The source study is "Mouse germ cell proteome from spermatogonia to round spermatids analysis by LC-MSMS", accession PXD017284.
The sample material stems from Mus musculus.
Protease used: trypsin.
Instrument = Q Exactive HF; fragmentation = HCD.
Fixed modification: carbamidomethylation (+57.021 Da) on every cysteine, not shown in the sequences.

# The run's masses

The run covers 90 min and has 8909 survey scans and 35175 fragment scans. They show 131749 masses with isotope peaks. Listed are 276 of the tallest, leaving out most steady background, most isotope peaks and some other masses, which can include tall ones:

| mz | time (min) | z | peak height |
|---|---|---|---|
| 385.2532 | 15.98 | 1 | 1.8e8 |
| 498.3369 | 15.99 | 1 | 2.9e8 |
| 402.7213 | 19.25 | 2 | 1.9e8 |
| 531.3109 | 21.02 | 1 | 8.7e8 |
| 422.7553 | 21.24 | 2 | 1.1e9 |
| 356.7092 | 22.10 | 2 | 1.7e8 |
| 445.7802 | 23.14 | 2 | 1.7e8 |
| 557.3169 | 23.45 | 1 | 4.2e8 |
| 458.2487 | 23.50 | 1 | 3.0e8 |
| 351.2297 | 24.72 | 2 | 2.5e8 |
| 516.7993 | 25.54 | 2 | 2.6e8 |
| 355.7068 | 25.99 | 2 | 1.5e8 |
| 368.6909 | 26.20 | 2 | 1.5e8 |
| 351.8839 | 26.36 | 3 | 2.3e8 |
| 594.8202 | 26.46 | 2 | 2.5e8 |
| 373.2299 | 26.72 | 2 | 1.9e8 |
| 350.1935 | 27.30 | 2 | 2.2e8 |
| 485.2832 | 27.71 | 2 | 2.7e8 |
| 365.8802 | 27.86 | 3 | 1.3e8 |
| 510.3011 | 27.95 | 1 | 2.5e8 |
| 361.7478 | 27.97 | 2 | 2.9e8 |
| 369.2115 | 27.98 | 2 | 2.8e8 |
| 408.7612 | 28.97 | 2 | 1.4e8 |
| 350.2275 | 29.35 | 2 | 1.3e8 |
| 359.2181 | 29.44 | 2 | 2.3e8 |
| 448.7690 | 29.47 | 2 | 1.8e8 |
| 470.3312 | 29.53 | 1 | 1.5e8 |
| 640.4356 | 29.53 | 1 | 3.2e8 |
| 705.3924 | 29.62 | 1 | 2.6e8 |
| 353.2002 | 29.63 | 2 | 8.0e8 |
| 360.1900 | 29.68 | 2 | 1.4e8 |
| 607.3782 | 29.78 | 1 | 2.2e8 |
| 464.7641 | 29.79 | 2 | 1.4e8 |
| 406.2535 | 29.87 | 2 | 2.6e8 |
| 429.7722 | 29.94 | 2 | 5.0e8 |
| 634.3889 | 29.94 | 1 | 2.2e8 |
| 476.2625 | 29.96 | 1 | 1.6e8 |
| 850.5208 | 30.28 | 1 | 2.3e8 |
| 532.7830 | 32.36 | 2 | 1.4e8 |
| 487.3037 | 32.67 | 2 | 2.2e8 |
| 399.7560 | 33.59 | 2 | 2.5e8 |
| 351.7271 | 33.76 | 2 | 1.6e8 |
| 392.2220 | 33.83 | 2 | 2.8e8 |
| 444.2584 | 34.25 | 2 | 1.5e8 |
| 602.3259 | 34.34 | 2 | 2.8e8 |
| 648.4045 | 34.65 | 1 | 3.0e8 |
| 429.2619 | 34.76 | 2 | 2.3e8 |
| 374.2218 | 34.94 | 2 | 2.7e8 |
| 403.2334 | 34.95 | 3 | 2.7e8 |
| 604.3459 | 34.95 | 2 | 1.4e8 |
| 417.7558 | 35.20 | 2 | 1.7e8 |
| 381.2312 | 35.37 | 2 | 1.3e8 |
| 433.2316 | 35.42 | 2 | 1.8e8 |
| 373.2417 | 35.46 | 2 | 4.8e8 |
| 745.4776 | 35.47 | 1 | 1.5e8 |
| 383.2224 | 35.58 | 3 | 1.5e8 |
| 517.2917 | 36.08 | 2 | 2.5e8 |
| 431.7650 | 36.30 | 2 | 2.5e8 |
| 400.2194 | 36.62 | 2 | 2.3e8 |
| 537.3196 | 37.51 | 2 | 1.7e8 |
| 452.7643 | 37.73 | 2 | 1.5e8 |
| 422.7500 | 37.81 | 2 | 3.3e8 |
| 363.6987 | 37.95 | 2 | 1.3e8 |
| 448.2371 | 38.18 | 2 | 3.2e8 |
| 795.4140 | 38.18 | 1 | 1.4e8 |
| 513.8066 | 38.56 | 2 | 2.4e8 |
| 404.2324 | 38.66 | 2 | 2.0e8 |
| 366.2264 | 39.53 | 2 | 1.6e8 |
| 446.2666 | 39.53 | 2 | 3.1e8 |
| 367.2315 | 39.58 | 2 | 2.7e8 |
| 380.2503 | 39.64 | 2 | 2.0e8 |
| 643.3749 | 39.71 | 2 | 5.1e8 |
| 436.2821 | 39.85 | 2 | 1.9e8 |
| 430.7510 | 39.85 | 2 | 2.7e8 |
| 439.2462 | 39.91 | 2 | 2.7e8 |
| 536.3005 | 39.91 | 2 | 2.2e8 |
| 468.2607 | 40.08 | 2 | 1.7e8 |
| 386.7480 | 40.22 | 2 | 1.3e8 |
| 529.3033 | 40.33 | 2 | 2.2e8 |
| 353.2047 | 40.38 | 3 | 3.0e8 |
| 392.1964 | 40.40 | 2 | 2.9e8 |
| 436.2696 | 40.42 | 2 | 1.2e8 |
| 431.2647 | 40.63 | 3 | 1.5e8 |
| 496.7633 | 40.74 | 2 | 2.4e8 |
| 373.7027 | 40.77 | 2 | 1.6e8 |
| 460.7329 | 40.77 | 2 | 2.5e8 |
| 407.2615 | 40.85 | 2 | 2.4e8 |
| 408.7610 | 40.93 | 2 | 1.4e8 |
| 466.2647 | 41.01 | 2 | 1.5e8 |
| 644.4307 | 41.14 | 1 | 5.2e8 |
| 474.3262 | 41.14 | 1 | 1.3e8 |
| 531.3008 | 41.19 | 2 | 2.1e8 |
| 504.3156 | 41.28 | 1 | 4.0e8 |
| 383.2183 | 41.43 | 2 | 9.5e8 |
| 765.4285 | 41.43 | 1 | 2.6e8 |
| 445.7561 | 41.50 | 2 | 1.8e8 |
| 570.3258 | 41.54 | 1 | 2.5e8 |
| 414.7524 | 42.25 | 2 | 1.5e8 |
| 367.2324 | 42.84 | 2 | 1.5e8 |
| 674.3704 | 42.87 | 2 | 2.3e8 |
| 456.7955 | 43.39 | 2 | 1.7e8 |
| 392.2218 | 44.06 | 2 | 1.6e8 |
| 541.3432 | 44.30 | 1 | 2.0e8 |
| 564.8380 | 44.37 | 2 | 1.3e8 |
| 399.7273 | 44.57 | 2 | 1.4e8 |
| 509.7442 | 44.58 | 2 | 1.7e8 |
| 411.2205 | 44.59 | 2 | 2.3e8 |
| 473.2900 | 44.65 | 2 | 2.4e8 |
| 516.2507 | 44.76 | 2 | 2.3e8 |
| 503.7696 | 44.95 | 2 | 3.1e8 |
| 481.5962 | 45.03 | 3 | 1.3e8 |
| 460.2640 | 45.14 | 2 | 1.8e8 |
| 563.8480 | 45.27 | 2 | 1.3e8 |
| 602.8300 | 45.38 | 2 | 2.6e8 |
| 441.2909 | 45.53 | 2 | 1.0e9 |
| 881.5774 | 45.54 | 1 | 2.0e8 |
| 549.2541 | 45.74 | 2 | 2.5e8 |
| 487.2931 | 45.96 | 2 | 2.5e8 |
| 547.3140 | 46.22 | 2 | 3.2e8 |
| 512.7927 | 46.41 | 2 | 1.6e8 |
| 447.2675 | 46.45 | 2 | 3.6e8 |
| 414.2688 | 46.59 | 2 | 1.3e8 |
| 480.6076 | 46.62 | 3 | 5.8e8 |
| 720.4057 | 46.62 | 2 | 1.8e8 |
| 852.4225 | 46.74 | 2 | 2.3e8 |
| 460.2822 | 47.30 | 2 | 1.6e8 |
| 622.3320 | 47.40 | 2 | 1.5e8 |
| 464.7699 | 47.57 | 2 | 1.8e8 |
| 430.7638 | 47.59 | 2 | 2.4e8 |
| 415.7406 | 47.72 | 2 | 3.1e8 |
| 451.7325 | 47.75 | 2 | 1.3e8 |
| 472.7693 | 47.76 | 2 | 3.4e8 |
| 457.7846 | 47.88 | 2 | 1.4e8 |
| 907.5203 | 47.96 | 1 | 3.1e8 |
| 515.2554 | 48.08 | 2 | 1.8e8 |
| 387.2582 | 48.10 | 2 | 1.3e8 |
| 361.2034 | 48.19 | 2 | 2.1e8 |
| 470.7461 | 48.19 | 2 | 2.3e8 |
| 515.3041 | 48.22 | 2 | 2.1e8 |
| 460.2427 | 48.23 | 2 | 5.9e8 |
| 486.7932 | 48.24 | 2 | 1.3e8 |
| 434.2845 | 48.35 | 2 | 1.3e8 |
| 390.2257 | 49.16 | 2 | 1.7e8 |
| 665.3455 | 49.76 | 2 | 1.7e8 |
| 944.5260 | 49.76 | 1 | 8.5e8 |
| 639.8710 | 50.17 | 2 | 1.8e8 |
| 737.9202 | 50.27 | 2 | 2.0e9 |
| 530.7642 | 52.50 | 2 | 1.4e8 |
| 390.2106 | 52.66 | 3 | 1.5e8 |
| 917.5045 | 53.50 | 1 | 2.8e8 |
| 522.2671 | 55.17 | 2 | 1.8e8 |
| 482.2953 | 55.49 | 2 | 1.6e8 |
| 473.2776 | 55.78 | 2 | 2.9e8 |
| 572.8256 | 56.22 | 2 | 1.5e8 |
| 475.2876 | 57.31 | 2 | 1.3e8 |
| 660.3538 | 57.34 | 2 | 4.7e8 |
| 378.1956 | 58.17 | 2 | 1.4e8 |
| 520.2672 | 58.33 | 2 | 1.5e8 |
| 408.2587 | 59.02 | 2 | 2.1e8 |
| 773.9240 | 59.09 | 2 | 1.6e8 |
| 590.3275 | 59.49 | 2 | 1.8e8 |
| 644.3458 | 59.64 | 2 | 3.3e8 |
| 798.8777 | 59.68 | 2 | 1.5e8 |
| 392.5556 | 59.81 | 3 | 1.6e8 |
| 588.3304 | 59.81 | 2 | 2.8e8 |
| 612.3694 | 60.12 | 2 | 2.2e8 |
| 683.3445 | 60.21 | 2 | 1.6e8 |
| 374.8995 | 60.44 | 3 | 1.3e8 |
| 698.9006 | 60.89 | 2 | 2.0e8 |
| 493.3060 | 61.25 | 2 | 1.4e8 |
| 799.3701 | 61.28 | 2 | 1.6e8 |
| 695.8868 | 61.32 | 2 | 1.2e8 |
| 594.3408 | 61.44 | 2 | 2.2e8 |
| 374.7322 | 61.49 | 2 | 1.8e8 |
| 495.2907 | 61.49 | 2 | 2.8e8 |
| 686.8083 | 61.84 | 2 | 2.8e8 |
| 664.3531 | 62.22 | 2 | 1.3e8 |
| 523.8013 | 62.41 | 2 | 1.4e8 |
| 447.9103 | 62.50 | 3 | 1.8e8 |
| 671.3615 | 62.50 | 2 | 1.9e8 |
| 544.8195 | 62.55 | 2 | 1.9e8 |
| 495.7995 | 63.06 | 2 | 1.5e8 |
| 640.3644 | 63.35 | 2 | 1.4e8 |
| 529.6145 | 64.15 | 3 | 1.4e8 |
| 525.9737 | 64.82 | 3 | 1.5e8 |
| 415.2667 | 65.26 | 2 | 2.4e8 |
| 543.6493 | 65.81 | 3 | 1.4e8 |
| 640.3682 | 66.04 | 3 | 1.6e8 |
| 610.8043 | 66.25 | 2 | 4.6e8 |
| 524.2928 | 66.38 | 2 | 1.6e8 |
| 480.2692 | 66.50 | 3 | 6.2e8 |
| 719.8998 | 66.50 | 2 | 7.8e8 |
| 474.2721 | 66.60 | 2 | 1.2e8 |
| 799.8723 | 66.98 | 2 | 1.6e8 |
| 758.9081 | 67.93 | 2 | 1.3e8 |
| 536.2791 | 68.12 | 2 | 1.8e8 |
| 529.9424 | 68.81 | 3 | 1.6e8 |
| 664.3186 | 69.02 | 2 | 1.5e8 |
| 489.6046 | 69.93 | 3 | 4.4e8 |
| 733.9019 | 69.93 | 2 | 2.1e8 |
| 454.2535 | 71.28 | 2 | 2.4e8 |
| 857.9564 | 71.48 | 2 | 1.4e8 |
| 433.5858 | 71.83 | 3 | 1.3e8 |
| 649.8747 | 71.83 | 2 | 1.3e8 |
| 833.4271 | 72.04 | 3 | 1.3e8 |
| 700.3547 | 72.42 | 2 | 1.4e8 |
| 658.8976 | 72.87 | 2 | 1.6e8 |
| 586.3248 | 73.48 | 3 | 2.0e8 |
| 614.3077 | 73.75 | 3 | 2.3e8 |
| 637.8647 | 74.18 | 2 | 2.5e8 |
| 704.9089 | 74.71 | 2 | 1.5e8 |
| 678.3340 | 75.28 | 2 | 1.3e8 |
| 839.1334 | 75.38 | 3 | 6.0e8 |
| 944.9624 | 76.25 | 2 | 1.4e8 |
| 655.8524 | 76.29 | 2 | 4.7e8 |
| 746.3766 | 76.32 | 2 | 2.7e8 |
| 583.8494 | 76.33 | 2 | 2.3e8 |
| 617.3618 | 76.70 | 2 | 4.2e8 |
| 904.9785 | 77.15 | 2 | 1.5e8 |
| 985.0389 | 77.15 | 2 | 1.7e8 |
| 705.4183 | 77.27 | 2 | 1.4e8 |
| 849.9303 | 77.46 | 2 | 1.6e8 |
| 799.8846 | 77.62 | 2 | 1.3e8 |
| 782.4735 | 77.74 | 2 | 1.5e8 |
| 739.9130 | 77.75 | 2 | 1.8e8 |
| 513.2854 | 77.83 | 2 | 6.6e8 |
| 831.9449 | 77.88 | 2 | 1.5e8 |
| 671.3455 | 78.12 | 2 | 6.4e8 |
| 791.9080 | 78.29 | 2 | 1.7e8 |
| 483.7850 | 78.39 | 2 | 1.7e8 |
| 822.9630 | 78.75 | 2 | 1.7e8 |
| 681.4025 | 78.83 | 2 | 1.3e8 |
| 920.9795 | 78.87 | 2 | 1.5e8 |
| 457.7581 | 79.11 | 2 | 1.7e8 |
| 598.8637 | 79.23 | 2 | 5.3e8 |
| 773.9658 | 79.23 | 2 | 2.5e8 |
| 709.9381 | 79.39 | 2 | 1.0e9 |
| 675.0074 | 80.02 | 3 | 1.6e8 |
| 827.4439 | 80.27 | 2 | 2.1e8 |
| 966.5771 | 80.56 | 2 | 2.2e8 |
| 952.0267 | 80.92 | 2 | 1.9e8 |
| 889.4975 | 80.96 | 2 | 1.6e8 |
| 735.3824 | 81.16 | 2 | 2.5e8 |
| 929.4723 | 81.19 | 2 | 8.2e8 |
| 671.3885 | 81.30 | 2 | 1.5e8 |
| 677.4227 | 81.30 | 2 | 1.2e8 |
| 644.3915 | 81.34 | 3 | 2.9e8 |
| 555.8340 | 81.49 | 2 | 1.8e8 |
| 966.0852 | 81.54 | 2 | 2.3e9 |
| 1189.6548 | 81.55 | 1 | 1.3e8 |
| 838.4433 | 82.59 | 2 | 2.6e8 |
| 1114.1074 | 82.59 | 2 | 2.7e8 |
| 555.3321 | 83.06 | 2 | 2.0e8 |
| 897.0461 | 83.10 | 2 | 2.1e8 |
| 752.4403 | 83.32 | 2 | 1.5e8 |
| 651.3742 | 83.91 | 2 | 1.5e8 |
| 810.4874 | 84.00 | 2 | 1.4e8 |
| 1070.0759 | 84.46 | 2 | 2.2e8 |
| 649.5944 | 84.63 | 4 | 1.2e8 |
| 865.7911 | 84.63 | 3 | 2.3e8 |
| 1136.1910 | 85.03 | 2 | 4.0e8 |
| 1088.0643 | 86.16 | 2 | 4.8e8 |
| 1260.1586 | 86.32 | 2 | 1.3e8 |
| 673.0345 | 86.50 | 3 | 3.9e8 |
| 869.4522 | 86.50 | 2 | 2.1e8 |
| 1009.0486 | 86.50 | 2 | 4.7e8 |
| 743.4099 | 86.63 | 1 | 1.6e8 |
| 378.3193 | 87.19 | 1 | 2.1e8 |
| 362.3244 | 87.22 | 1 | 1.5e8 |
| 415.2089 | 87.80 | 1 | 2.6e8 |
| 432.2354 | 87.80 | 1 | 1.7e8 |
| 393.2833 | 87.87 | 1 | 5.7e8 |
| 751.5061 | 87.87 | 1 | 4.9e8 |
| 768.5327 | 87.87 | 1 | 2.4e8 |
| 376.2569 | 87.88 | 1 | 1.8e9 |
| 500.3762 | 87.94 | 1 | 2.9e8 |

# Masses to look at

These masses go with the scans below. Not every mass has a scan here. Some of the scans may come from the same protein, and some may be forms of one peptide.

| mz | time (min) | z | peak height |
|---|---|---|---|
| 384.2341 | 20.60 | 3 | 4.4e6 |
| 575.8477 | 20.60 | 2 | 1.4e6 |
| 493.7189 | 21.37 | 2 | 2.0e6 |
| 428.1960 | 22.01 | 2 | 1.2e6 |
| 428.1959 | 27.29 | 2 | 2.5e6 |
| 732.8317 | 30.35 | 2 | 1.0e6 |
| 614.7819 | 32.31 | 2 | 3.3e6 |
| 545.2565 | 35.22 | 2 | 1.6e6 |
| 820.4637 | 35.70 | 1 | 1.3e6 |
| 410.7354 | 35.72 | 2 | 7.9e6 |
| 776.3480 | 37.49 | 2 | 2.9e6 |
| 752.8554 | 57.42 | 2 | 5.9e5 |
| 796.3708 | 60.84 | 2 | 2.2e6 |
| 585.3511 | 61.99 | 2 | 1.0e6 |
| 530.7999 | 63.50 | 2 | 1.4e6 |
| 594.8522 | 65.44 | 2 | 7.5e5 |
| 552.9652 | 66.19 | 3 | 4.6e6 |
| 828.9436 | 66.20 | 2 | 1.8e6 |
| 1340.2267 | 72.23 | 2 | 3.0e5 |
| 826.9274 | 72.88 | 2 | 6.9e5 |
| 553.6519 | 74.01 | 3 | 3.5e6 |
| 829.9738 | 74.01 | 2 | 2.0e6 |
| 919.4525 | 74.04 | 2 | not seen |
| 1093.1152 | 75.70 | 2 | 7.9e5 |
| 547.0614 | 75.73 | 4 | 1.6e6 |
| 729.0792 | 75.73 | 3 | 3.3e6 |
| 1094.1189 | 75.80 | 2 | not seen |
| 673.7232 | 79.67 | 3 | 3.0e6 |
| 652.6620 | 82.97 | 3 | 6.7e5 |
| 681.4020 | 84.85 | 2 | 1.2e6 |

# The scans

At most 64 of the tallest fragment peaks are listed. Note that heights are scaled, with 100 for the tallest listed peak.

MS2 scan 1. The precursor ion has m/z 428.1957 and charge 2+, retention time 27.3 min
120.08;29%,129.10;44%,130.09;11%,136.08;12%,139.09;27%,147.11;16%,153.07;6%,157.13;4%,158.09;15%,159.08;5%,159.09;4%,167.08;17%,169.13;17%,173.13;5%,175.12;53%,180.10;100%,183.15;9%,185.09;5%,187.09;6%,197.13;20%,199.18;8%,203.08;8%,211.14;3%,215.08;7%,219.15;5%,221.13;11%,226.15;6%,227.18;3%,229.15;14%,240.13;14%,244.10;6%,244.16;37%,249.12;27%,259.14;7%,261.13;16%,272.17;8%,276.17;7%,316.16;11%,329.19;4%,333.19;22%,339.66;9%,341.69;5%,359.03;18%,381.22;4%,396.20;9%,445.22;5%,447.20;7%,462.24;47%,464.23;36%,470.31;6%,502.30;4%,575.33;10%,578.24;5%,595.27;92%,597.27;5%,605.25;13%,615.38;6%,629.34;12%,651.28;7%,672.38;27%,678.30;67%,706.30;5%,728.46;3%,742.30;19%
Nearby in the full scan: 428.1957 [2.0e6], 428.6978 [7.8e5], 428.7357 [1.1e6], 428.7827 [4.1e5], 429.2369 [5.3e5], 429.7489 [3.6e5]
Likeliest peptide: IM[Oxidation]MMGTR
Confidence: 0.99
Runners-up: none
Source protein: Ubiquitin-like domain-containing CTD phosphatase 1 (Ublcp1, Q8BGR9)
Peaks accounted for:
  158.09 y1-NH3
  175.12 y1
  197.13 b2-CH4SO
  259.14 y2-NH3
  261.13 b2
  276.17 y2
  316.16 y3-NH3
  333.19 y3
  396.20 p-CH4SO++
  447.20 y4-NH3
  464.23 y4
  578.24 y5-NH3
  595.27 y5
  678.30 y6-CH4SO
  742.30 y6

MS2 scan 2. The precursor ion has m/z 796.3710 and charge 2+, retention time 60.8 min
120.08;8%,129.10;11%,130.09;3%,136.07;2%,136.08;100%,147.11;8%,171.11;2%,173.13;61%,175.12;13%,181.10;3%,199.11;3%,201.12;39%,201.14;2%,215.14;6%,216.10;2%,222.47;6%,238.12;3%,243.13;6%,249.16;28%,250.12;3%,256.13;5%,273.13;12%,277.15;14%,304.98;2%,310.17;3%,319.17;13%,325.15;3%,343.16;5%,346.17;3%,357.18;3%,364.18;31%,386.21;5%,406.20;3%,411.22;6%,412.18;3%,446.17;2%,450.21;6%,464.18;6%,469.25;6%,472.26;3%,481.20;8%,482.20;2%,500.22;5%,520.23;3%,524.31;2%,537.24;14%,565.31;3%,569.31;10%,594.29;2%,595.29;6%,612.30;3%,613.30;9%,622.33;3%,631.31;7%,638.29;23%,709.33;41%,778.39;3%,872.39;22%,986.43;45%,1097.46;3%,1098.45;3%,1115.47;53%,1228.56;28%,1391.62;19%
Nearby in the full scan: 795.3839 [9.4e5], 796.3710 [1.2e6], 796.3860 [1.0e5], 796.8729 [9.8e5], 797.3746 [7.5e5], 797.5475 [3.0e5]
Likeliest peptide: SIYLENYATSMGSR
Confidence: 0.99
Runners-up: none
Source protein: T-complex protein 1 subunit alpha (Tcp1, P11983)
Peaks accounted for:
  136.08 immonium Y
  173.13 a2
  175.12 y1
  201.12 b2
  215.14 LE-CO internal
  243.13 LE internal
  249.16 IY-CO internal
  277.15 IY internal
  319.17 y3
  346.17 b3-H2O
  357.18 LEN internal
  364.18 b3
  406.20 YLE internal
  450.21 y4
  537.24 y5
  638.29 y6
  709.33 y7
  872.39 y8
  986.43 y9
  1097.46 y10-H2O
  1098.45 y10-NH3
  1115.47 y10
  1228.56 y11
  1391.62 y12

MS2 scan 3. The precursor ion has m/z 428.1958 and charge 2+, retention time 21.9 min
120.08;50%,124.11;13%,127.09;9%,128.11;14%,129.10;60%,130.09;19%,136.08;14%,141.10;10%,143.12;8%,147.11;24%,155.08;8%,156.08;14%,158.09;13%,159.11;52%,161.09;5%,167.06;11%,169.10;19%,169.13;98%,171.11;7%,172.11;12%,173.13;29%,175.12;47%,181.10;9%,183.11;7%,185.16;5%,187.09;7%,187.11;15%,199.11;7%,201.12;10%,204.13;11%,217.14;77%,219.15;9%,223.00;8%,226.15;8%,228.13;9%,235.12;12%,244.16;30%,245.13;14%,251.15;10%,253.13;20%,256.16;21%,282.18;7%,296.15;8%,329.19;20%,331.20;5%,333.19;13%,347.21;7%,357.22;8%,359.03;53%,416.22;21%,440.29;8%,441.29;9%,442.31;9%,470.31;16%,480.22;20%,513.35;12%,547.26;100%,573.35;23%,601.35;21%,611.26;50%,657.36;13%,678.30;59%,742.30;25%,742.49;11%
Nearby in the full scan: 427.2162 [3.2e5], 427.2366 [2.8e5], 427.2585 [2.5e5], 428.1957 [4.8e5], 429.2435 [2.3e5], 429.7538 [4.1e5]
The same precursor as scan 1, but 5 min earlier. A modification may sit on another residue here, which would move the fragments between the two sites. The peaks in common include that scan's y1, y3 and y6.
Likeliest peptide: IMMM[Oxidation]GTR
Confidence: 0.98
Runners-up: none
Source protein: Ubiquitin-like domain-containing CTD phosphatase 1 (Ublcp1, Q8BGR9)
Peaks accounted for:
  158.09 y1-NH3
  175.12 y1
  217.14 a2
  245.13 b2
  333.19 y3
  416.22 y4-CH4SO
  480.22 y4
  547.26 y5-CH4SO
  611.26 y5
  678.30 y6-CH4SO
  742.30 y6

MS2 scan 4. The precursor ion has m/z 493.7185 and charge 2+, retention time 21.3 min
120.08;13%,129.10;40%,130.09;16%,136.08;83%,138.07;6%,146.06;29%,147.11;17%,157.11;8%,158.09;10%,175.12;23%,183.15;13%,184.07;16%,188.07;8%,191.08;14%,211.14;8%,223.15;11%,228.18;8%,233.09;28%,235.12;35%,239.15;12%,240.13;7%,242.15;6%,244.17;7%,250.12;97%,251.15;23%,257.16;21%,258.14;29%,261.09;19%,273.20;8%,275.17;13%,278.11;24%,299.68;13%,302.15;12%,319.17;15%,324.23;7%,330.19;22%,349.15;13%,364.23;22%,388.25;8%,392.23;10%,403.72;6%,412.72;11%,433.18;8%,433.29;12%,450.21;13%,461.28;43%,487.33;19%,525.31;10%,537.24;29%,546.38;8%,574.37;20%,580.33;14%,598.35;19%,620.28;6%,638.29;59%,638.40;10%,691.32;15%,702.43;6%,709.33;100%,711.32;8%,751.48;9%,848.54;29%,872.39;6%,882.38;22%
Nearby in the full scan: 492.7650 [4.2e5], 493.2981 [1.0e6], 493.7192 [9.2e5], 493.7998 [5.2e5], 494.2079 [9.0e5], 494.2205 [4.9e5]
Against scan 2, this peptide measures about 605.30 Da lighter. The peaks in common include scan 2's y1, y3, y4, y5, y6, y7 and y8.
Likeliest peptide: NYATSMGSR
Confidence: 0.99
Runners-up: none
Source protein: T-complex protein 1 subunit alpha (Tcp1, P11983)
Peaks accounted for:
  136.08 immonium Y
  157.11 y1-H2O
  158.09 y1-NH3
  175.12 y1
  250.12 a2
  261.09 b2-NH3
  278.11 b2
  302.15 y3-NH3
  319.17 y3
  349.15 b3
  433.18 y4-NH3
  450.21 y4
  537.24 y5
  620.28 y6-H2O
  638.29 y6
  691.32 y7-H2O
  709.33 y7
  872.39 y8

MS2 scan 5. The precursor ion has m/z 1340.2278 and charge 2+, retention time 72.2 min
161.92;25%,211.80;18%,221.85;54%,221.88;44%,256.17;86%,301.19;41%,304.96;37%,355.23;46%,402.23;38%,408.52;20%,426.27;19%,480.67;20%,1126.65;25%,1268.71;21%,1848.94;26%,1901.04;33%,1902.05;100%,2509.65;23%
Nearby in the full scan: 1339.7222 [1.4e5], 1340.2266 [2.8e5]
Likeliest peptide: AALVAGMYPNLVHVDRENVILTGPK via the M+2 peak
Confidence: 0.90
Runners-up: none
Source protein: 3'-5' RNA helicase YTHDC2 (Ythdc2, B2RR83)
Peaks accounted for:
  256.17 b3
  301.19 y3
  355.23 b4
  402.23 y4
  426.27 b5
  1126.65 y10
  1901.04 y17
  1902.05 y17 isotope

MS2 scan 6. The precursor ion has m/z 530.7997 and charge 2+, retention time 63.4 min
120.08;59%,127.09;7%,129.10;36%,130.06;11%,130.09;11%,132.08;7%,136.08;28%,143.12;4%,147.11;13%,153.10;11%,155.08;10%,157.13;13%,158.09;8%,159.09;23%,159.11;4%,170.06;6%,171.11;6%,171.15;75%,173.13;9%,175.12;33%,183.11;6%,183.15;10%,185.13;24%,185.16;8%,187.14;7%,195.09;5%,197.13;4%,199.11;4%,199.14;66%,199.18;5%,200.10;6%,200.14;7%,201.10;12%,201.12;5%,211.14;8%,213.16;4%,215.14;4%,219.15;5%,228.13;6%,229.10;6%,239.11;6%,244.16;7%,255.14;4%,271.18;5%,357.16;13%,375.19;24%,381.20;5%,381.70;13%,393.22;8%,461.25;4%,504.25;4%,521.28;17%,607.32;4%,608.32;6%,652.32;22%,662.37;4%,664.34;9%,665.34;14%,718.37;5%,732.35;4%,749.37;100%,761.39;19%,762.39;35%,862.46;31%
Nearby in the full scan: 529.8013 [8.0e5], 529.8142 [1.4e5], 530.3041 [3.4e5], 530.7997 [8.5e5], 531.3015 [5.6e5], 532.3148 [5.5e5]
Likeliest peptide: VVLPMQFAR
Confidence: 0.99
Runners-up: none
Source protein: Trafficking protein particle complex subunit 10 (Trappc10, Q3TLI0)
Peaks accounted for:
  120.08 immonium F
  158.09 y1-NH3
  171.15 a2
  175.12 y1
  183.15 LP-CO internal
  185.16 VL-CO internal
  199.14 b2
  201.10 PM-CO internal
  211.14 LP internal
  213.16 VL internal
  229.10 PM internal
  357.16 PMQ internal
  375.19 y6++
  393.22 y3
  521.28 y4
  652.32 y5
  732.35 y6-NH3
  749.37 y6
  862.46 y7

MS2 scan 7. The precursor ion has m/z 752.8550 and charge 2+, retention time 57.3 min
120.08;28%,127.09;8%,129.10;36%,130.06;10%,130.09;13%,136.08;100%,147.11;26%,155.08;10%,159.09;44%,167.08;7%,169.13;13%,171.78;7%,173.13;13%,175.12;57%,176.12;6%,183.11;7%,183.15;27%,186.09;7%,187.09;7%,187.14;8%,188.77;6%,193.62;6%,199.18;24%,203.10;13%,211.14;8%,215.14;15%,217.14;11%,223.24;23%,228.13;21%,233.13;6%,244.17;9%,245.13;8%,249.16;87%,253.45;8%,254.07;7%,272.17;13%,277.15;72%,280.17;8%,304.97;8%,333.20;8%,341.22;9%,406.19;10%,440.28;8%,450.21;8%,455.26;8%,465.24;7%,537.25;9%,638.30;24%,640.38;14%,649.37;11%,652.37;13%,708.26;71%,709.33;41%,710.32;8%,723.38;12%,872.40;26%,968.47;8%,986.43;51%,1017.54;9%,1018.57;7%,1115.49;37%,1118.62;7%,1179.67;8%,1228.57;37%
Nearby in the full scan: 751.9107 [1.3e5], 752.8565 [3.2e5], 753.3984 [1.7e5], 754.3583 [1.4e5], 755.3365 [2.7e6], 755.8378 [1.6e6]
Against scan 2, the neutral mass is about 87.03 Da lighter. Shared peaks include scan 2's y4, y5, y6, y7, y8, y9, y10 and y11. Shifted by that mass: scan 2's b3 to 277.15 (b2 here).
Likeliest peptide: IYLENYATSMGSR
Confidence: 0.99
Runners-up: none
Source protein: T-complex protein 1 subunit alpha (Tcp1, P11983)
Peaks accounted for:
  136.08 immonium Y
  175.12 y1
  245.13 y2-NH3
  249.16 a2
  277.15 b2
  406.19 YLE internal
  450.21 y4
  537.25 y5
  638.30 y6
  709.33 y7
  872.40 y8
  968.47 b8
  986.43 y9
  1115.49 y10
  1228.57 y11

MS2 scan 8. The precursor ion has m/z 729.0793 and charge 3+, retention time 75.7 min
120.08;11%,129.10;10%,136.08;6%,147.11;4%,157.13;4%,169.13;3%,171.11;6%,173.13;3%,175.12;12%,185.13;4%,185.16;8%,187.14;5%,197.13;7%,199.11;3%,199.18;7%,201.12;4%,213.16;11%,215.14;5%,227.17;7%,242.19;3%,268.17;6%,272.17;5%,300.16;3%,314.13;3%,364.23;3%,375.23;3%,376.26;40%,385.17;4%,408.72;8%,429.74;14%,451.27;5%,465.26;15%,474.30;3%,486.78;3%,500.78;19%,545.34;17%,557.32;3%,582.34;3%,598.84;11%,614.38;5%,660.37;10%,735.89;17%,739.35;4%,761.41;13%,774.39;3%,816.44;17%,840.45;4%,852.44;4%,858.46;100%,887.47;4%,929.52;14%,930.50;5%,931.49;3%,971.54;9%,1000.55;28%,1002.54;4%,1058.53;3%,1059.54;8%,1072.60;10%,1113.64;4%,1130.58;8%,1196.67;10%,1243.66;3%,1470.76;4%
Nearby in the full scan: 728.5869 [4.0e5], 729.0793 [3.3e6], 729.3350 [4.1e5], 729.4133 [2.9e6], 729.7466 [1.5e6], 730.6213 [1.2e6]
Likeliest peptide: LLHHLSDLALTLPTDAVSIR
Confidence: 0.99
Runners-up: none
Source protein: N(6)-adenosine-methyltransferase catalytic subunit METTL3 (Mettl3, Q8C3P7)
Peaks accounted for:
  157.13 LA-CO internal
  171.11 AV internal
  173.13 LS-CO internal
  175.12 y1
  185.13 LA internal
  187.14 LT-CO internal
  197.13 LT-H2O internal
  199.11 PT internal
  199.18 a2
  201.12 LS internal
  215.14 LT internal
  227.17 b2
  300.16 DLA internal
  314.13 PTD internal
  364.23 b3
  375.23 y3
  385.17 PTDA internal
  408.72 b7++
  429.74 y8++
  465.26 b8++
  474.30 y4
  500.78 b9++
  545.34 y5
  557.32 b10++
  598.84 b11-H2O++
  614.38 b5
  660.37 y6
  761.41 y7
  816.44 b7
  840.45 y8-H2O
  858.46 y8
  929.52 b8
  971.54 y9
  1000.55 b9
  1072.60 y10
  1113.64 b10
  1196.67 b11-H2O

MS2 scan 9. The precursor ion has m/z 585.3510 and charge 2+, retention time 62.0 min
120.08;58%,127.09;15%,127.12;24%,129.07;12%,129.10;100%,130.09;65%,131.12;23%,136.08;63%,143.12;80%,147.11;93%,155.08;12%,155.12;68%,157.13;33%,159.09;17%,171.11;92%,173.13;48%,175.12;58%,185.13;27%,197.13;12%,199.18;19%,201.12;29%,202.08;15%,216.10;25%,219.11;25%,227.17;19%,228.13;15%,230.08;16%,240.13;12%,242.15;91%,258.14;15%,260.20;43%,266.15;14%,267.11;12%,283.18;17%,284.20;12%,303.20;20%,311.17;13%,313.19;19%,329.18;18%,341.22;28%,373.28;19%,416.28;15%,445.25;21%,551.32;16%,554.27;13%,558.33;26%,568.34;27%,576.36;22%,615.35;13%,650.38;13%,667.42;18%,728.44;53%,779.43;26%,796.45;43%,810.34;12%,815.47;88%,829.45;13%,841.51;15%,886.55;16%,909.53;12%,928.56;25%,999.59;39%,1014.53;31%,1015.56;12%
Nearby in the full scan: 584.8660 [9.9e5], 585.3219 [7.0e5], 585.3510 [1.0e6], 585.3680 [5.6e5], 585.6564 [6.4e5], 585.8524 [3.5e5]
Likeliest peptide: AVALSGLLAAQR
Confidence: 0.99
Runners-up: none
Source protein: NAD-dependent malic enzyme, mitochondrial (Me2, Q99KE1)
Peaks accounted for:
  143.12 a2
  171.11 b2
  175.12 y1
  240.13 LSG-H2O internal
  242.15 b3
  258.14 LSG internal
  284.20 VAL internal
  329.18 ALSG internal
  445.25 y4
  558.33 y5
  728.44 y7
  815.47 y8
  928.56 y9
  999.59 y10

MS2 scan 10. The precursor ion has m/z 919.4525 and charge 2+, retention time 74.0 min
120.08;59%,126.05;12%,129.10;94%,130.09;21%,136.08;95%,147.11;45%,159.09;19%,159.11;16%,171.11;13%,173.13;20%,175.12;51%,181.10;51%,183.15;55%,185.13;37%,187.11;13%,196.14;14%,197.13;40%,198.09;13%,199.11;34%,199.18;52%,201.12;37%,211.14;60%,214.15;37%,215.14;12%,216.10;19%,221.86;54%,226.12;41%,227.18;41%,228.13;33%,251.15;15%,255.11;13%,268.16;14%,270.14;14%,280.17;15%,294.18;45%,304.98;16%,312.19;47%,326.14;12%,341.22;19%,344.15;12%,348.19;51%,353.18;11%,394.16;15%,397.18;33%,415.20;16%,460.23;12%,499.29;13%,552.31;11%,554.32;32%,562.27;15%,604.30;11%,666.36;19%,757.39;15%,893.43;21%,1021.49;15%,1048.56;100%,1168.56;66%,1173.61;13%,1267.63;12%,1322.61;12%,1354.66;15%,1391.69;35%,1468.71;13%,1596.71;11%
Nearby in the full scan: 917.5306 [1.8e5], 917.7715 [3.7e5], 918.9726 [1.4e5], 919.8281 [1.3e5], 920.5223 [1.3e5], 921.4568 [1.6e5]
Likeliest peptide: QIQNSVFQTMVQMQR
Confidence: 0.99
Runners-up: none
Source protein: Nuclear factor of activated T-cells 5 (Nfat5, Q9WV30)
Peaks accounted for:
  120.08 immonium F
  175.12 y1
  214.15 a2
  353.18 b3-NH3
  562.27 y4
  893.43 y7
  1021.49 y8
  1168.56 y9
  1267.63 y10
  1354.66 y11
  1468.71 y12

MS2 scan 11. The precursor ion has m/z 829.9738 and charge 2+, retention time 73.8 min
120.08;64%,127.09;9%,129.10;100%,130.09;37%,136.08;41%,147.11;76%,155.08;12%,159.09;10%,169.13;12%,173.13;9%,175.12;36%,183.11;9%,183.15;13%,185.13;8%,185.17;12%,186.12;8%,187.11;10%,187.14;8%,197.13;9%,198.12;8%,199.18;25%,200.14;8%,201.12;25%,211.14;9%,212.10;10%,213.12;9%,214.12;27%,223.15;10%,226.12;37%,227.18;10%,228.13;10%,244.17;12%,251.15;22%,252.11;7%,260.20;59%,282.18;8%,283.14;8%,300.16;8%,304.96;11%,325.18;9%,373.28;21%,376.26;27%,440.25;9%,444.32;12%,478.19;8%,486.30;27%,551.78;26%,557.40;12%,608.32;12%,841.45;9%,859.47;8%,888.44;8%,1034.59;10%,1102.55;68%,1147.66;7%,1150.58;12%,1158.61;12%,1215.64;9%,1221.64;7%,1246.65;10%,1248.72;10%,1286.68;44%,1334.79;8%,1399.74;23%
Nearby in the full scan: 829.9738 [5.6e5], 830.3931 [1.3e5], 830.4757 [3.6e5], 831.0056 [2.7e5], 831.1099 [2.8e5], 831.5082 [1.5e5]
Likeliest peptide: KGPQTLSFQDIALLK
Confidence: 0.99
Runners-up: none
Source protein: ATP-dependent RNA helicase DHX29 (Dhx29, Q6PGC1)
Peaks accounted for:
  120.08 immonium F
  127.09 GP-CO internal
  129.10 y1-H2O
  130.09 y1-NH3
  147.11 y1
  155.08 GP internal
  173.13 LS-CO internal
  183.11 LS-H2O internal
  185.13 IA internal
  186.12 b2
  198.12 PQ-CO internal
  199.18 LL-CO internal
  201.12 LS internal
  226.12 PQ internal
  227.18 LL internal
  260.20 y2
  373.28 y3
  440.25 PQTL internal
  444.32 y4
  551.78 b10++
  557.40 y5
  608.32 b11++
  841.45 b8-H2O
  859.47 b8
  1034.59 y9
  1102.55 b10
  1147.66 y10
  1215.64 b11
  1248.72 y11
  1286.68 b12
  1399.74 b13

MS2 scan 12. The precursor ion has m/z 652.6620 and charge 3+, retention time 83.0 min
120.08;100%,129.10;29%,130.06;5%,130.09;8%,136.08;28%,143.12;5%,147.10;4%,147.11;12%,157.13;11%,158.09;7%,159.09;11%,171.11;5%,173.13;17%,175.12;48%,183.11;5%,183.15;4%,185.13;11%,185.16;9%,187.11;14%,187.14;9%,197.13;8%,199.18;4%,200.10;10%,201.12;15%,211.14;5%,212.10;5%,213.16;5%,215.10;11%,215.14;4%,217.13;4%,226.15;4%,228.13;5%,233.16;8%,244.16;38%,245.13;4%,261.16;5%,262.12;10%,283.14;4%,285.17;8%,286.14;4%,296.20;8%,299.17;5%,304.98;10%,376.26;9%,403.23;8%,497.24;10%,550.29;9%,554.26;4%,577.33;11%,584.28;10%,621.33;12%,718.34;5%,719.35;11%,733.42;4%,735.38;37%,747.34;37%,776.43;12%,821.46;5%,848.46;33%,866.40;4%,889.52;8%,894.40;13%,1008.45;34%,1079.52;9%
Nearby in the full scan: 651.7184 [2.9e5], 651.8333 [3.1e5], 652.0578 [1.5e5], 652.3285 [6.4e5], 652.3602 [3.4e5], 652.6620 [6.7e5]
Likeliest peptide: RQPDSYFNVLNAFLDR via the M+1 peak
Confidence: 0.99
Runners-up: none
Source protein: Cysteine protease ATG4B (Atg4b, Q8BGE6)
Peaks accounted for:
  120.08 immonium F
  136.08 immonium Y
  158.09 y1-NH3
  175.12 y1
  185.16 VL-CO internal
  213.16 VL internal
  228.13 LN internal
  233.16 FL-CO internal
  261.16 FL internal
  262.12 FN internal
  285.17 b2
  299.17 LNA internal
  403.23 y3
  497.24 b4
  550.29 y4
  554.26 b9++
  584.28 b5
  621.33 y5
  718.34 y6-NH3
  719.35 a6
  735.38 y6
  747.34 b6
  848.46 y7
  894.40 b7
  1008.45 b8

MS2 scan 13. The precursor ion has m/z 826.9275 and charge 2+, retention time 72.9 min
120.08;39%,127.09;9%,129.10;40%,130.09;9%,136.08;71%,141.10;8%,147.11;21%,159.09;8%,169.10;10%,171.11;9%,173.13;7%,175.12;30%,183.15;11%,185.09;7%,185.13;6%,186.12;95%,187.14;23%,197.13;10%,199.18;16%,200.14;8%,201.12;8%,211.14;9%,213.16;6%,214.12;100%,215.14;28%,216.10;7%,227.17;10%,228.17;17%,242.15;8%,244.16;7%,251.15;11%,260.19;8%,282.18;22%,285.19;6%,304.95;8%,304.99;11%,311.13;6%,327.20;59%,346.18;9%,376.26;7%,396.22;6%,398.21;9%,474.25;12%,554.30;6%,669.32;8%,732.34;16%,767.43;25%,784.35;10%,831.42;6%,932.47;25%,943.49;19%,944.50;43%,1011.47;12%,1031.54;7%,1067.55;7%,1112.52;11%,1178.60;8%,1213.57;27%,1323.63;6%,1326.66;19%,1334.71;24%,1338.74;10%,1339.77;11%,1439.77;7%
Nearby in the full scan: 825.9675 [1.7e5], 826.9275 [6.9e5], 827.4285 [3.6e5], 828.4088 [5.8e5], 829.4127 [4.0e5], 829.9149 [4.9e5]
Likeliest peptide: NVILTTGGIDDMYLK
Confidence: 0.99
Runners-up: none
Source protein: T-complex protein 1 subunit alpha (Tcp1, P11983)
Peaks accounted for:
  129.10 y1-H2O
  130.09 y1-NH3
  136.08 immonium Y
  147.11 y1
  171.11 GI internal
  186.12 a2
  187.14 LT-CO internal
  197.13 LT-H2O internal
  199.18 IL-CO internal
  213.16 VI internal
  214.12 b2
  215.14 LT internal
  216.10 TGG internal
  227.17 IL internal
  260.19 y2
  327.20 b3
  554.30 y4
  669.32 y5
  784.35 y6
  1011.47 y9
  1112.52 y10
  1213.57 y11
  1326.66 y12

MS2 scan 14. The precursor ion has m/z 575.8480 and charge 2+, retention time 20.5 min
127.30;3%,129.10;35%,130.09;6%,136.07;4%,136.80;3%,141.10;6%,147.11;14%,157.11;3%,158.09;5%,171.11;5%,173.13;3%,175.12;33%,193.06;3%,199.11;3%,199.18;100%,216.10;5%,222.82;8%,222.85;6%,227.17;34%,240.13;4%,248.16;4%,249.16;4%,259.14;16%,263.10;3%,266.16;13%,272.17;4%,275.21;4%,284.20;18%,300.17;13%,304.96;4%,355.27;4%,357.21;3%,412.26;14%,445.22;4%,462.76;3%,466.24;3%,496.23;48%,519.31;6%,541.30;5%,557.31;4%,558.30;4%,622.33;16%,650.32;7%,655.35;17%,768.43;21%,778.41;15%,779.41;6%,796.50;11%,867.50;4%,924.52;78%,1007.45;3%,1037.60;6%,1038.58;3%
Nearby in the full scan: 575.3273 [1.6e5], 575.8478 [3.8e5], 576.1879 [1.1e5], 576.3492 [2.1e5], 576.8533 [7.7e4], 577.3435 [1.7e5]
Likeliest peptide: IIGVINEHKK
Confidence: 0.99
Runners-up: none
Source protein: ATP-dependent RNA helicase DHX29 (Dhx29, Q6PGC1)
Peaks accounted for:
  129.10 y1-H2O
  130.09 y1-NH3
  147.11 y1
  171.11 IG internal
  199.18 a2
  227.17 b2
  266.16 HK internal
  275.21 y2
  284.20 b3
  412.26 y3
  462.76 y8++
  519.31 y9++
  541.30 y4
  655.35 y5
  768.43 y6
  867.50 y7
  924.52 y8
  1037.60 y9

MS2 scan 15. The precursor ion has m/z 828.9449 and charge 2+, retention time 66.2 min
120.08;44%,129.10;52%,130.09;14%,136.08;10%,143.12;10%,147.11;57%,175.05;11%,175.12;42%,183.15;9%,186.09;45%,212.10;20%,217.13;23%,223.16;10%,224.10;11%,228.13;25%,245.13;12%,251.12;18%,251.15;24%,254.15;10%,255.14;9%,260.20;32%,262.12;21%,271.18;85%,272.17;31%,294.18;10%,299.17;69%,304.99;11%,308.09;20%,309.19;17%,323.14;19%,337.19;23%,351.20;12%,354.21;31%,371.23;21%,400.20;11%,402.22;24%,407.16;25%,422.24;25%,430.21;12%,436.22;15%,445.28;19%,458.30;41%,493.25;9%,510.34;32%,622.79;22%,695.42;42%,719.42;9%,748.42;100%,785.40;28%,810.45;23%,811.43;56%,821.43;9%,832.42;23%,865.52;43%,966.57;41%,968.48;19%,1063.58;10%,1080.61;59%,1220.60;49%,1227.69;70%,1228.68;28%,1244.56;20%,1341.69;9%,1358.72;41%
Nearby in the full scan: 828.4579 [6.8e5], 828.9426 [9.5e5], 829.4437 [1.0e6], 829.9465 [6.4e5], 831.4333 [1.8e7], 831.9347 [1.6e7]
Likeliest peptide: AGGLMFNTGIGQHILK
Confidence: 0.99
Runners-up: none
Source protein: Dimethyladenosine transferase (Dimt1, Q9D0D4)
Peaks accounted for:
  120.08 immonium F
  129.10 y1-H2O
  130.09 y1-NH3
  147.11 y1
  186.09 b3
  228.13 GGL internal
  260.20 y2
  271.18 a4
  299.17 b4
  323.14 GQH internal
  430.21 b5
  510.34 y4
  695.42 y6
  865.52 y8
  966.57 y9
  1063.58 y10-NH3
  1080.61 y10
  1227.69 y11
  1341.69 y12-NH3
  1358.72 y12

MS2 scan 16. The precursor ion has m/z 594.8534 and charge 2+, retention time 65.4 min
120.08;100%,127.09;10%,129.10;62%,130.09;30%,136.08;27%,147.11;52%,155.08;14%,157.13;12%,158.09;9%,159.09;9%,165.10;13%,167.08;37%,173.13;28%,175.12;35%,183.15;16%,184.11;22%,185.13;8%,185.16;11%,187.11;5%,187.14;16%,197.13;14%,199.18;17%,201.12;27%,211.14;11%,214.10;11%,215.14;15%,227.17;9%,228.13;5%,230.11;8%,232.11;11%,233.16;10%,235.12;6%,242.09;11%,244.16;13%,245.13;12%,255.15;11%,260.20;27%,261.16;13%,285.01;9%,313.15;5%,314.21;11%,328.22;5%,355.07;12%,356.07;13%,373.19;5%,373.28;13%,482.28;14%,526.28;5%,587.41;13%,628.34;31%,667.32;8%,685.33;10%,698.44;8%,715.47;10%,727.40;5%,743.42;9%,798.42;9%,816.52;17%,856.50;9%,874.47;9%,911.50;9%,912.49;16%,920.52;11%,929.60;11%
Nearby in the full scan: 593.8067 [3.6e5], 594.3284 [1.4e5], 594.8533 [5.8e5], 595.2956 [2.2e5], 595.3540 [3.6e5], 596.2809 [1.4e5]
Likeliest peptide: QMLTQTLLLK
Confidence: 0.99
Runners-up: none
Source protein: WD repeat-containing protein 19 (Wdr19, Q3UGF1)
Peaks accounted for:
  129.10 y1-H2O
  130.09 y1-NH3
  147.11 y1
  232.11 a2
  242.09 b2-H2O
  260.20 y2
  328.22 TLL internal
  373.19 b3
  373.28 y3
  587.41 y5
  685.33 b6-H2O
  698.44 y6-NH3
  715.47 y6
  798.42 b7-H2O
  816.52 y7
  911.50 b8-H2O
  912.49 b8-NH3
  929.60 y8

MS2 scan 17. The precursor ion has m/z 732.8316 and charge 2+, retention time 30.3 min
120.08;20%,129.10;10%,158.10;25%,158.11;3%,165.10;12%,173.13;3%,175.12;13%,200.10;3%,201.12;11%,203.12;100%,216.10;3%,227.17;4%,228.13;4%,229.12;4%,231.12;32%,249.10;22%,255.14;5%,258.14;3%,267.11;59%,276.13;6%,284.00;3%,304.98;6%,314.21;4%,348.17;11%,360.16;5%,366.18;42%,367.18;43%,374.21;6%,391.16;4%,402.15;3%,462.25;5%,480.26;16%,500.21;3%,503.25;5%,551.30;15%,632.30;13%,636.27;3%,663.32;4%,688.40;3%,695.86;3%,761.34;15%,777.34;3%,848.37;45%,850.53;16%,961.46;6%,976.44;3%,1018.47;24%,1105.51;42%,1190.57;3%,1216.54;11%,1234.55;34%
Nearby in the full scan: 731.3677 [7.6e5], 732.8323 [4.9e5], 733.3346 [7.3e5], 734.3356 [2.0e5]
Likeliest peptide: MVESGLSEEEAQR
Confidence: 0.99
Runners-up: none
Source protein: NAD-dependent malic enzyme, mitochondrial (Me2, Q99KE1)
Peaks accounted for:
  173.13 LS-CO internal
  175.12 y1
  200.10 AQ internal
  201.12 LS internal
  203.12 a2
  229.12 VE internal
  231.12 b2
  258.14 SGL internal
  360.16 b3
  374.21 y3
  503.25 y4
  632.30 y5
  761.34 y6
  848.37 y7
  961.46 y8
  1018.47 y9
  1105.51 y10
  1216.54 y11-H2O
  1234.55 y11

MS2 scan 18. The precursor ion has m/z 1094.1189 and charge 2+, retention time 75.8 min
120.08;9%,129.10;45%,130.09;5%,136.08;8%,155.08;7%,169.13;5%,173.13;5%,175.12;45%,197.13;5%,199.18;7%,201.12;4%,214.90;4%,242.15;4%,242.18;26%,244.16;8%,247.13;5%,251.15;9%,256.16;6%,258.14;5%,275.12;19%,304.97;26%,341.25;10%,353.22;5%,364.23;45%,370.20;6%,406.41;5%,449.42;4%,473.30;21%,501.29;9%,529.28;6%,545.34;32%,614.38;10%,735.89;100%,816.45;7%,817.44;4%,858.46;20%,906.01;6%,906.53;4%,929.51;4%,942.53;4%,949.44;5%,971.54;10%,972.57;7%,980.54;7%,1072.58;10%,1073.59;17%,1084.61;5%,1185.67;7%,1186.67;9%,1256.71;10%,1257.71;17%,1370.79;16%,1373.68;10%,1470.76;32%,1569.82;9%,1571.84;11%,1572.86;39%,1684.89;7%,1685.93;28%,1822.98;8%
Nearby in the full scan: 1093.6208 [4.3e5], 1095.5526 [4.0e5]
Likeliest peptide: LLHHLSDLALTLPTDAVSIR via the M+2 peak
Confidence: 0.99
Runners-up: none
Source protein: N(6)-adenosine-methyltransferase catalytic subunit METTL3 (Mettl3, Q8C3P7)
Peaks accounted for:
  175.12 y1
  199.18 a2
  258.14 AVS internal
  364.23 b3
  473.30 a4
  501.29 b4
  545.34 y5
  614.38 b5
  816.45 b7
  858.46 y8
  906.01 b17++
  929.51 b8
  971.54 y9
  1072.58 y10
  1073.59 y10 isotope
  1084.61 p-NH3++
  1185.67 y11
  1186.67 y11 isotope
  1256.71 y12
  1257.71 y12 isotope
  1571.84 y15

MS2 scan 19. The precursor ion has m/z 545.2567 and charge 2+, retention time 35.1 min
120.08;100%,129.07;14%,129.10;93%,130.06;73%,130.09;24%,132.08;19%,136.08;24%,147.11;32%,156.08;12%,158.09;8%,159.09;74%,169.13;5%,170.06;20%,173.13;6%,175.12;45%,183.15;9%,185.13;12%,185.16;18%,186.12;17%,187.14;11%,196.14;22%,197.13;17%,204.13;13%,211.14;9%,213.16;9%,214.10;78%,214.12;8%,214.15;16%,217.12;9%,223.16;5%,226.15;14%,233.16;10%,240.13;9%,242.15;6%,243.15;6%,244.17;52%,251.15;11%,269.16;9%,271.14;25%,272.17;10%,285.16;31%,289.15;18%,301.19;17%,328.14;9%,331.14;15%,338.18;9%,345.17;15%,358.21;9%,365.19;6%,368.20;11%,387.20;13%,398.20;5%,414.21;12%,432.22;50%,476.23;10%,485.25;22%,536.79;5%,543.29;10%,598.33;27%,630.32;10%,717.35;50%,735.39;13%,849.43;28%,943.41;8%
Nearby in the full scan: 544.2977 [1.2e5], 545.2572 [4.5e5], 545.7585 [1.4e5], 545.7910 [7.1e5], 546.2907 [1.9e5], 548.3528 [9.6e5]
Likeliest peptide: WWSSGAGNPK
Confidence: 0.99
Runners-up: none
Source protein: Acyl-CoA dehydrogenase family member 11 (Acad11, Q80XL6)
Peaks accounted for:
  129.10 y1-H2O
  130.09 y1-NH3
  147.11 y1
  159.09 immonium W
  226.15 y2-H2O
  244.17 y2
  345.17 a2
  358.21 y3
  398.20 y4-NH3
  543.29 y6
  630.32 y7
  717.35 y8
Another precursor seems to contribute: QINHIFYR [z=2] - y1 175.12, b2 242.15, y2 338.18, y3 485.25, y4 598.33, y5 735.39, y6 849.43

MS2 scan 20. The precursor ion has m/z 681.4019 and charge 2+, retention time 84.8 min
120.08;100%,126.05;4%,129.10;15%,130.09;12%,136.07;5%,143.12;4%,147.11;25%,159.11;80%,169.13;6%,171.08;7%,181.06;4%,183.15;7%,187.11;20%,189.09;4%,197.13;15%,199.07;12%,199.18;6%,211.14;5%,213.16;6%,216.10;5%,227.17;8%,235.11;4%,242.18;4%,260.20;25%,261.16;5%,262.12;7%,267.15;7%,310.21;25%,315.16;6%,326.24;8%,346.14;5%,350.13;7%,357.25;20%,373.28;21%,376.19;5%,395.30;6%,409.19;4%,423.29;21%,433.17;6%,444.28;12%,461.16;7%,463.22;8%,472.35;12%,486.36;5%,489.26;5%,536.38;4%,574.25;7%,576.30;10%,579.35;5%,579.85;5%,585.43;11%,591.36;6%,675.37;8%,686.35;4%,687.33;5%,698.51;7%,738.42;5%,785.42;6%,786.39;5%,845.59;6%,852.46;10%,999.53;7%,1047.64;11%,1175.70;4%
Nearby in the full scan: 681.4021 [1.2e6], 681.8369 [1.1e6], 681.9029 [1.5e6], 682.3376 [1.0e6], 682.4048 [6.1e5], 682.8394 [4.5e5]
Likeliest peptide: SVQSDFLLVILK
Confidence: 0.99
Runners-up: none
Source protein: ATP-dependent RNA helicase DHX29 (Dhx29, Q6PGC1)
Peaks accounted for:
  120.08 immonium F
  129.10 y1-H2O
  130.09 y1-NH3
  147.11 y1
  159.11 a2
  187.11 b2
  199.18 LL-CO internal
  213.16 LV internal
  216.10 QS internal
  227.17 LL internal
  242.18 y2-H2O
  260.20 y2
  261.16 FL internal
  315.16 b3
  326.24 LLV internal
  350.13 SDF internal
  373.28 y3
  376.19 DFL internal
  423.29 y7++
  463.22 SDFL internal
  472.35 y4
  579.35 y10-H2O++
  579.85 y10-H2O++ isotope
  585.43 y5
  698.51 y6
  845.59 y7
  1047.64 y9
  1175.70 y10

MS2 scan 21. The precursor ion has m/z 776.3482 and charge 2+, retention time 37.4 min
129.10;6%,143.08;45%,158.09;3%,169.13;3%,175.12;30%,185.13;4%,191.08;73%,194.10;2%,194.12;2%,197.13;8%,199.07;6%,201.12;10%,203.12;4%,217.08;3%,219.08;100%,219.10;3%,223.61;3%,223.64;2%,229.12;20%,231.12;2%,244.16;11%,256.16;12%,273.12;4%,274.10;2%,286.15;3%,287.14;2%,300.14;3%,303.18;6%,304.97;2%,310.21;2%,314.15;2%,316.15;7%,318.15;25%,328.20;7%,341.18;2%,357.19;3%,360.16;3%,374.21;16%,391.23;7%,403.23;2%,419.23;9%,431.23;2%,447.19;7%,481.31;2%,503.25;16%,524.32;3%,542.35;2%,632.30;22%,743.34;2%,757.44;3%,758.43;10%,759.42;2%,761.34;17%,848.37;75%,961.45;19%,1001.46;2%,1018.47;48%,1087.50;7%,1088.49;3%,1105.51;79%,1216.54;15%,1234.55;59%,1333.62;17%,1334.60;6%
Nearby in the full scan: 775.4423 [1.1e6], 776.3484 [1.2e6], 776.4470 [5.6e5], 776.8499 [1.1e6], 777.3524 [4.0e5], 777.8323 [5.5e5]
Compared with scan 17, the neutral mass is about 87.03 Da heavier. Shared peaks include scan 17's y4, y5, y6, y7, y8, y9, y10 and y11. Shifted by that mass: that scan's b2 to 318.15 (b3 here), b3 to 447.19 (b4 here).
Likeliest peptide: SMVESGLSEEEAQR
Confidence: 0.99
Runners-up: none
Source protein: NAD-dependent malic enzyme, mitochondrial (Me2, Q99KE1)
Peaks accounted for:
  158.09 y1-NH3
  175.12 y1
  191.08 a2
  199.07 ES-H2O internal
  201.12 LS internal
  203.12 MV-CO internal
  217.08 ES internal
  219.08 b2
  229.12 VE internal
  231.12 MV internal
  274.10 ESG internal
  286.15 y2-NH3
  300.14 b3-H2O
  303.18 y2
  316.15 VES internal
  318.15 b3
  357.19 y3-NH3
  360.16 MVE internal
  374.21 y3
  447.19 b4
  503.25 y4
  632.30 y5
  761.34 y6
  848.37 y7
  961.45 y8
  1018.47 y9
  1087.50 y10-H2O
  1088.49 y10-NH3
  1105.51 y10
  1216.54 y11-H2O
  1234.55 y11
  1333.62 y12

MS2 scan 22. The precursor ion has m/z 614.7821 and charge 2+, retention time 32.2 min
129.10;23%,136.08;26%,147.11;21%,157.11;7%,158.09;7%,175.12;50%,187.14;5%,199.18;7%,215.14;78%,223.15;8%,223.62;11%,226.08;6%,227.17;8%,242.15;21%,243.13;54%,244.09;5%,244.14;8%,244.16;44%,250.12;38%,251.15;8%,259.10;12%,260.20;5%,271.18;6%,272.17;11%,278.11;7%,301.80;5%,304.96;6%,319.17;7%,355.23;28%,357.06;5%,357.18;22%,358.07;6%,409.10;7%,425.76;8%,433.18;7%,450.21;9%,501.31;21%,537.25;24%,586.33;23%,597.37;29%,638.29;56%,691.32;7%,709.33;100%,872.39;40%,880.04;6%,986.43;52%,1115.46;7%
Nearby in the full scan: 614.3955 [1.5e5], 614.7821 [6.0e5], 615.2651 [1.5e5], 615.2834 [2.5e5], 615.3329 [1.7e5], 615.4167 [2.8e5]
Compared with scan 4, this peptide measures about 242.13 Da heavier. Recurring here: scan 4's y1, y3, y4, y5, y6, y7 and y8.
Likeliest peptide: LENYATSMGSR
Confidence: 0.99
Runners-up: none
Source protein: T-complex protein 1 subunit alpha (Tcp1, P11983)
Peaks accounted for:
  136.08 immonium Y
  157.11 y1-H2O
  158.09 y1-NH3
  175.12 y1
  215.14 a2
  226.08 EN-H2O internal
  243.13 b2
  244.09 EN internal
  244.14 y2-H2O
  250.12 NY-CO internal
  278.11 NY internal
  319.17 y3
  357.18 b3
  433.18 y4-NH3
  450.21 y4
  537.25 y5
  638.29 y6
  691.32 y7-H2O
  709.33 y7
  872.39 y8
  986.43 y9
  1115.46 y10

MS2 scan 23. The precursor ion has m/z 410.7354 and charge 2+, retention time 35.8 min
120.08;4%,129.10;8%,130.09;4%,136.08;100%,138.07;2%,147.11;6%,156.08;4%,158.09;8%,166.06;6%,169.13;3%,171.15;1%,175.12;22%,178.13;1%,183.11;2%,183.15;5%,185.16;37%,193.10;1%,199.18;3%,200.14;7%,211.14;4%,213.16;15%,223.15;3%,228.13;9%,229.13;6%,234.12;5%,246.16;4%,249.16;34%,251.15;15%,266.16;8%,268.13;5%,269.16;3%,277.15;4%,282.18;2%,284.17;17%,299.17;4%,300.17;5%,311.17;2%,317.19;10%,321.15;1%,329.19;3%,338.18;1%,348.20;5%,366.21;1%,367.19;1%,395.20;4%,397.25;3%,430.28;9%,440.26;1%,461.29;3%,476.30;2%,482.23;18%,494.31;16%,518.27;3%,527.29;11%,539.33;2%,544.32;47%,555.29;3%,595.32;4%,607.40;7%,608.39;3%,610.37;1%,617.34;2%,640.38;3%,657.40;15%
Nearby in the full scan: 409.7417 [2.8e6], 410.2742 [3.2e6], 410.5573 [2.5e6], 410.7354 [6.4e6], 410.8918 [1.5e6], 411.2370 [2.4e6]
Likeliest peptide: YLNLAAR
Confidence: 0.99
Runners-up: none
Source protein: ATP-dependent RNA helicase DHX29 (Dhx29, Q6PGC1)
Peaks accounted for:
  136.08 immonium Y
  158.09 y1-NH3
  175.12 y1
  200.14 LN-CO internal
  228.13 LN internal
  229.13 y2-NH3
  246.16 y2
  249.16 a2
  277.15 b2
  299.17 NLA internal
  300.17 y3-NH3
  317.19 y3
  430.28 y4
  527.29 y5-NH3
  544.32 y5
  640.38 y6-NH3
  657.40 y6
Another precursor seems to contribute: IHPTSVISGYR [z=3] - b2 251.15, y2 338.18, b3 348.20, y3 395.20, y4 482.23, y5 595.32

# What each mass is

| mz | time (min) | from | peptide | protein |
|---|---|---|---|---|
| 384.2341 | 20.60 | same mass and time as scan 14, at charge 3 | IIGVINEHKK | Dhx29 |
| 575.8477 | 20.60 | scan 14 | IIGVINEHKK | Dhx29 |
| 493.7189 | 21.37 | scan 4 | NYATSMGSR | Tcp1 |
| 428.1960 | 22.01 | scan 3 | IMMM[Oxidation]GTR | Ublcp1 |
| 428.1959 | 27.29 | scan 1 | IM[Oxidation]MMGTR | Ublcp1 |
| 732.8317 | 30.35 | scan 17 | MVESGLSEEEAQR | Me2 |
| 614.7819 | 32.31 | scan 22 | LENYATSMGSR | Tcp1 |
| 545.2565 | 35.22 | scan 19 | WWSSGAGNPK | Acad11 |
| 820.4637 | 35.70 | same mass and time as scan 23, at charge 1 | YLNLAAR | Dhx29 |
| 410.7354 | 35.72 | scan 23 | YLNLAAR | Dhx29 |
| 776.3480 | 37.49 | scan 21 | SMVESGLSEEEAQR | Me2 |
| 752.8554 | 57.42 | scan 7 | IYLENYATSMGSR | Tcp1 |
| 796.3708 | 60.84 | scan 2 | SIYLENYATSMGSR | Tcp1 |
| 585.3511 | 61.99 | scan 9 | AVALSGLLAAQR | Me2 |
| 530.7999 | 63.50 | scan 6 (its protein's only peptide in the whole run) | VVLPMQFAR | Trappc10 (rests on one peptide) |
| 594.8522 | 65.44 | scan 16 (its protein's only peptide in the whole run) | QMLTQTLLLK | Wdr19 (rests on one peptide) |
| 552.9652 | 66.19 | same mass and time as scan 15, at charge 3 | AGGLMFNTGIGQHILK | Dimt1 |
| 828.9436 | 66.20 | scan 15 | AGGLMFNTGIGQHILK | Dimt1 |
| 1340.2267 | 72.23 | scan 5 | AALVAGMYPNLVHVDRENVILTGPK via the M+2 peak | Ythdc2 |
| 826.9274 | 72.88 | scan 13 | NVILTTGGIDDMYLK | Tcp1 |
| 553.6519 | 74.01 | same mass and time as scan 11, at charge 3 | KGPQTLSFQDIALLK | Dhx29 |
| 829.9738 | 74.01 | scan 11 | KGPQTLSFQDIALLK | Dhx29 |
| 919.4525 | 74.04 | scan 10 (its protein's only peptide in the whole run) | QIQNSVFQTMVQMQR | Nfat5 (rests on one peptide) |
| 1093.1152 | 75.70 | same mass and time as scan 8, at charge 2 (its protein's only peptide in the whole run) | LLHHLSDLALTLPTDAVSIR | Mettl3 (rests on one peptide) |
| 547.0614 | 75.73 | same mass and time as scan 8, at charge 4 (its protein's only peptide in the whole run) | LLHHLSDLALTLPTDAVSIR | Mettl3 (rests on one peptide) |
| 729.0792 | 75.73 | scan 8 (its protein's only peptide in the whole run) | LLHHLSDLALTLPTDAVSIR | Mettl3 (rests on one peptide) |
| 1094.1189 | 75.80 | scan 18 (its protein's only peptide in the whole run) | LLHHLSDLALTLPTDAVSIR via the M+2 peak | Mettl3 (rests on one peptide) |
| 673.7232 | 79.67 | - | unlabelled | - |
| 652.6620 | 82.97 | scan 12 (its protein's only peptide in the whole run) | RQPDSYFNVLNAFLDR via the M+1 peak | Atg4b (rests on one peptide) |
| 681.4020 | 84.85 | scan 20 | SVQSDFLLVILK | Dhx29 |

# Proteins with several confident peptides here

- Scans 2, 4, 7, 13 and 22: 5 peptides of T-complex protein 1 subunit alpha (Tcp1, P11983). These scans cover residues 284-298 and 420-433 of its 556 residues.
- Scans 9, 17 and 21: 3 peptides of NAD-dependent malic enzyme, mitochondrial (Me2, Q99KE1). These scans cover residues 285-296 and 326-339 of its 589 residues.
- Scans 11, 14, 20 and 23: 4 peptides of ATP-dependent RNA helicase DHX29 (Dhx29, Q6PGC1). These scans cover residues 96-105, 262-268, 707-718 and 1199-1213 of its 1365 residues.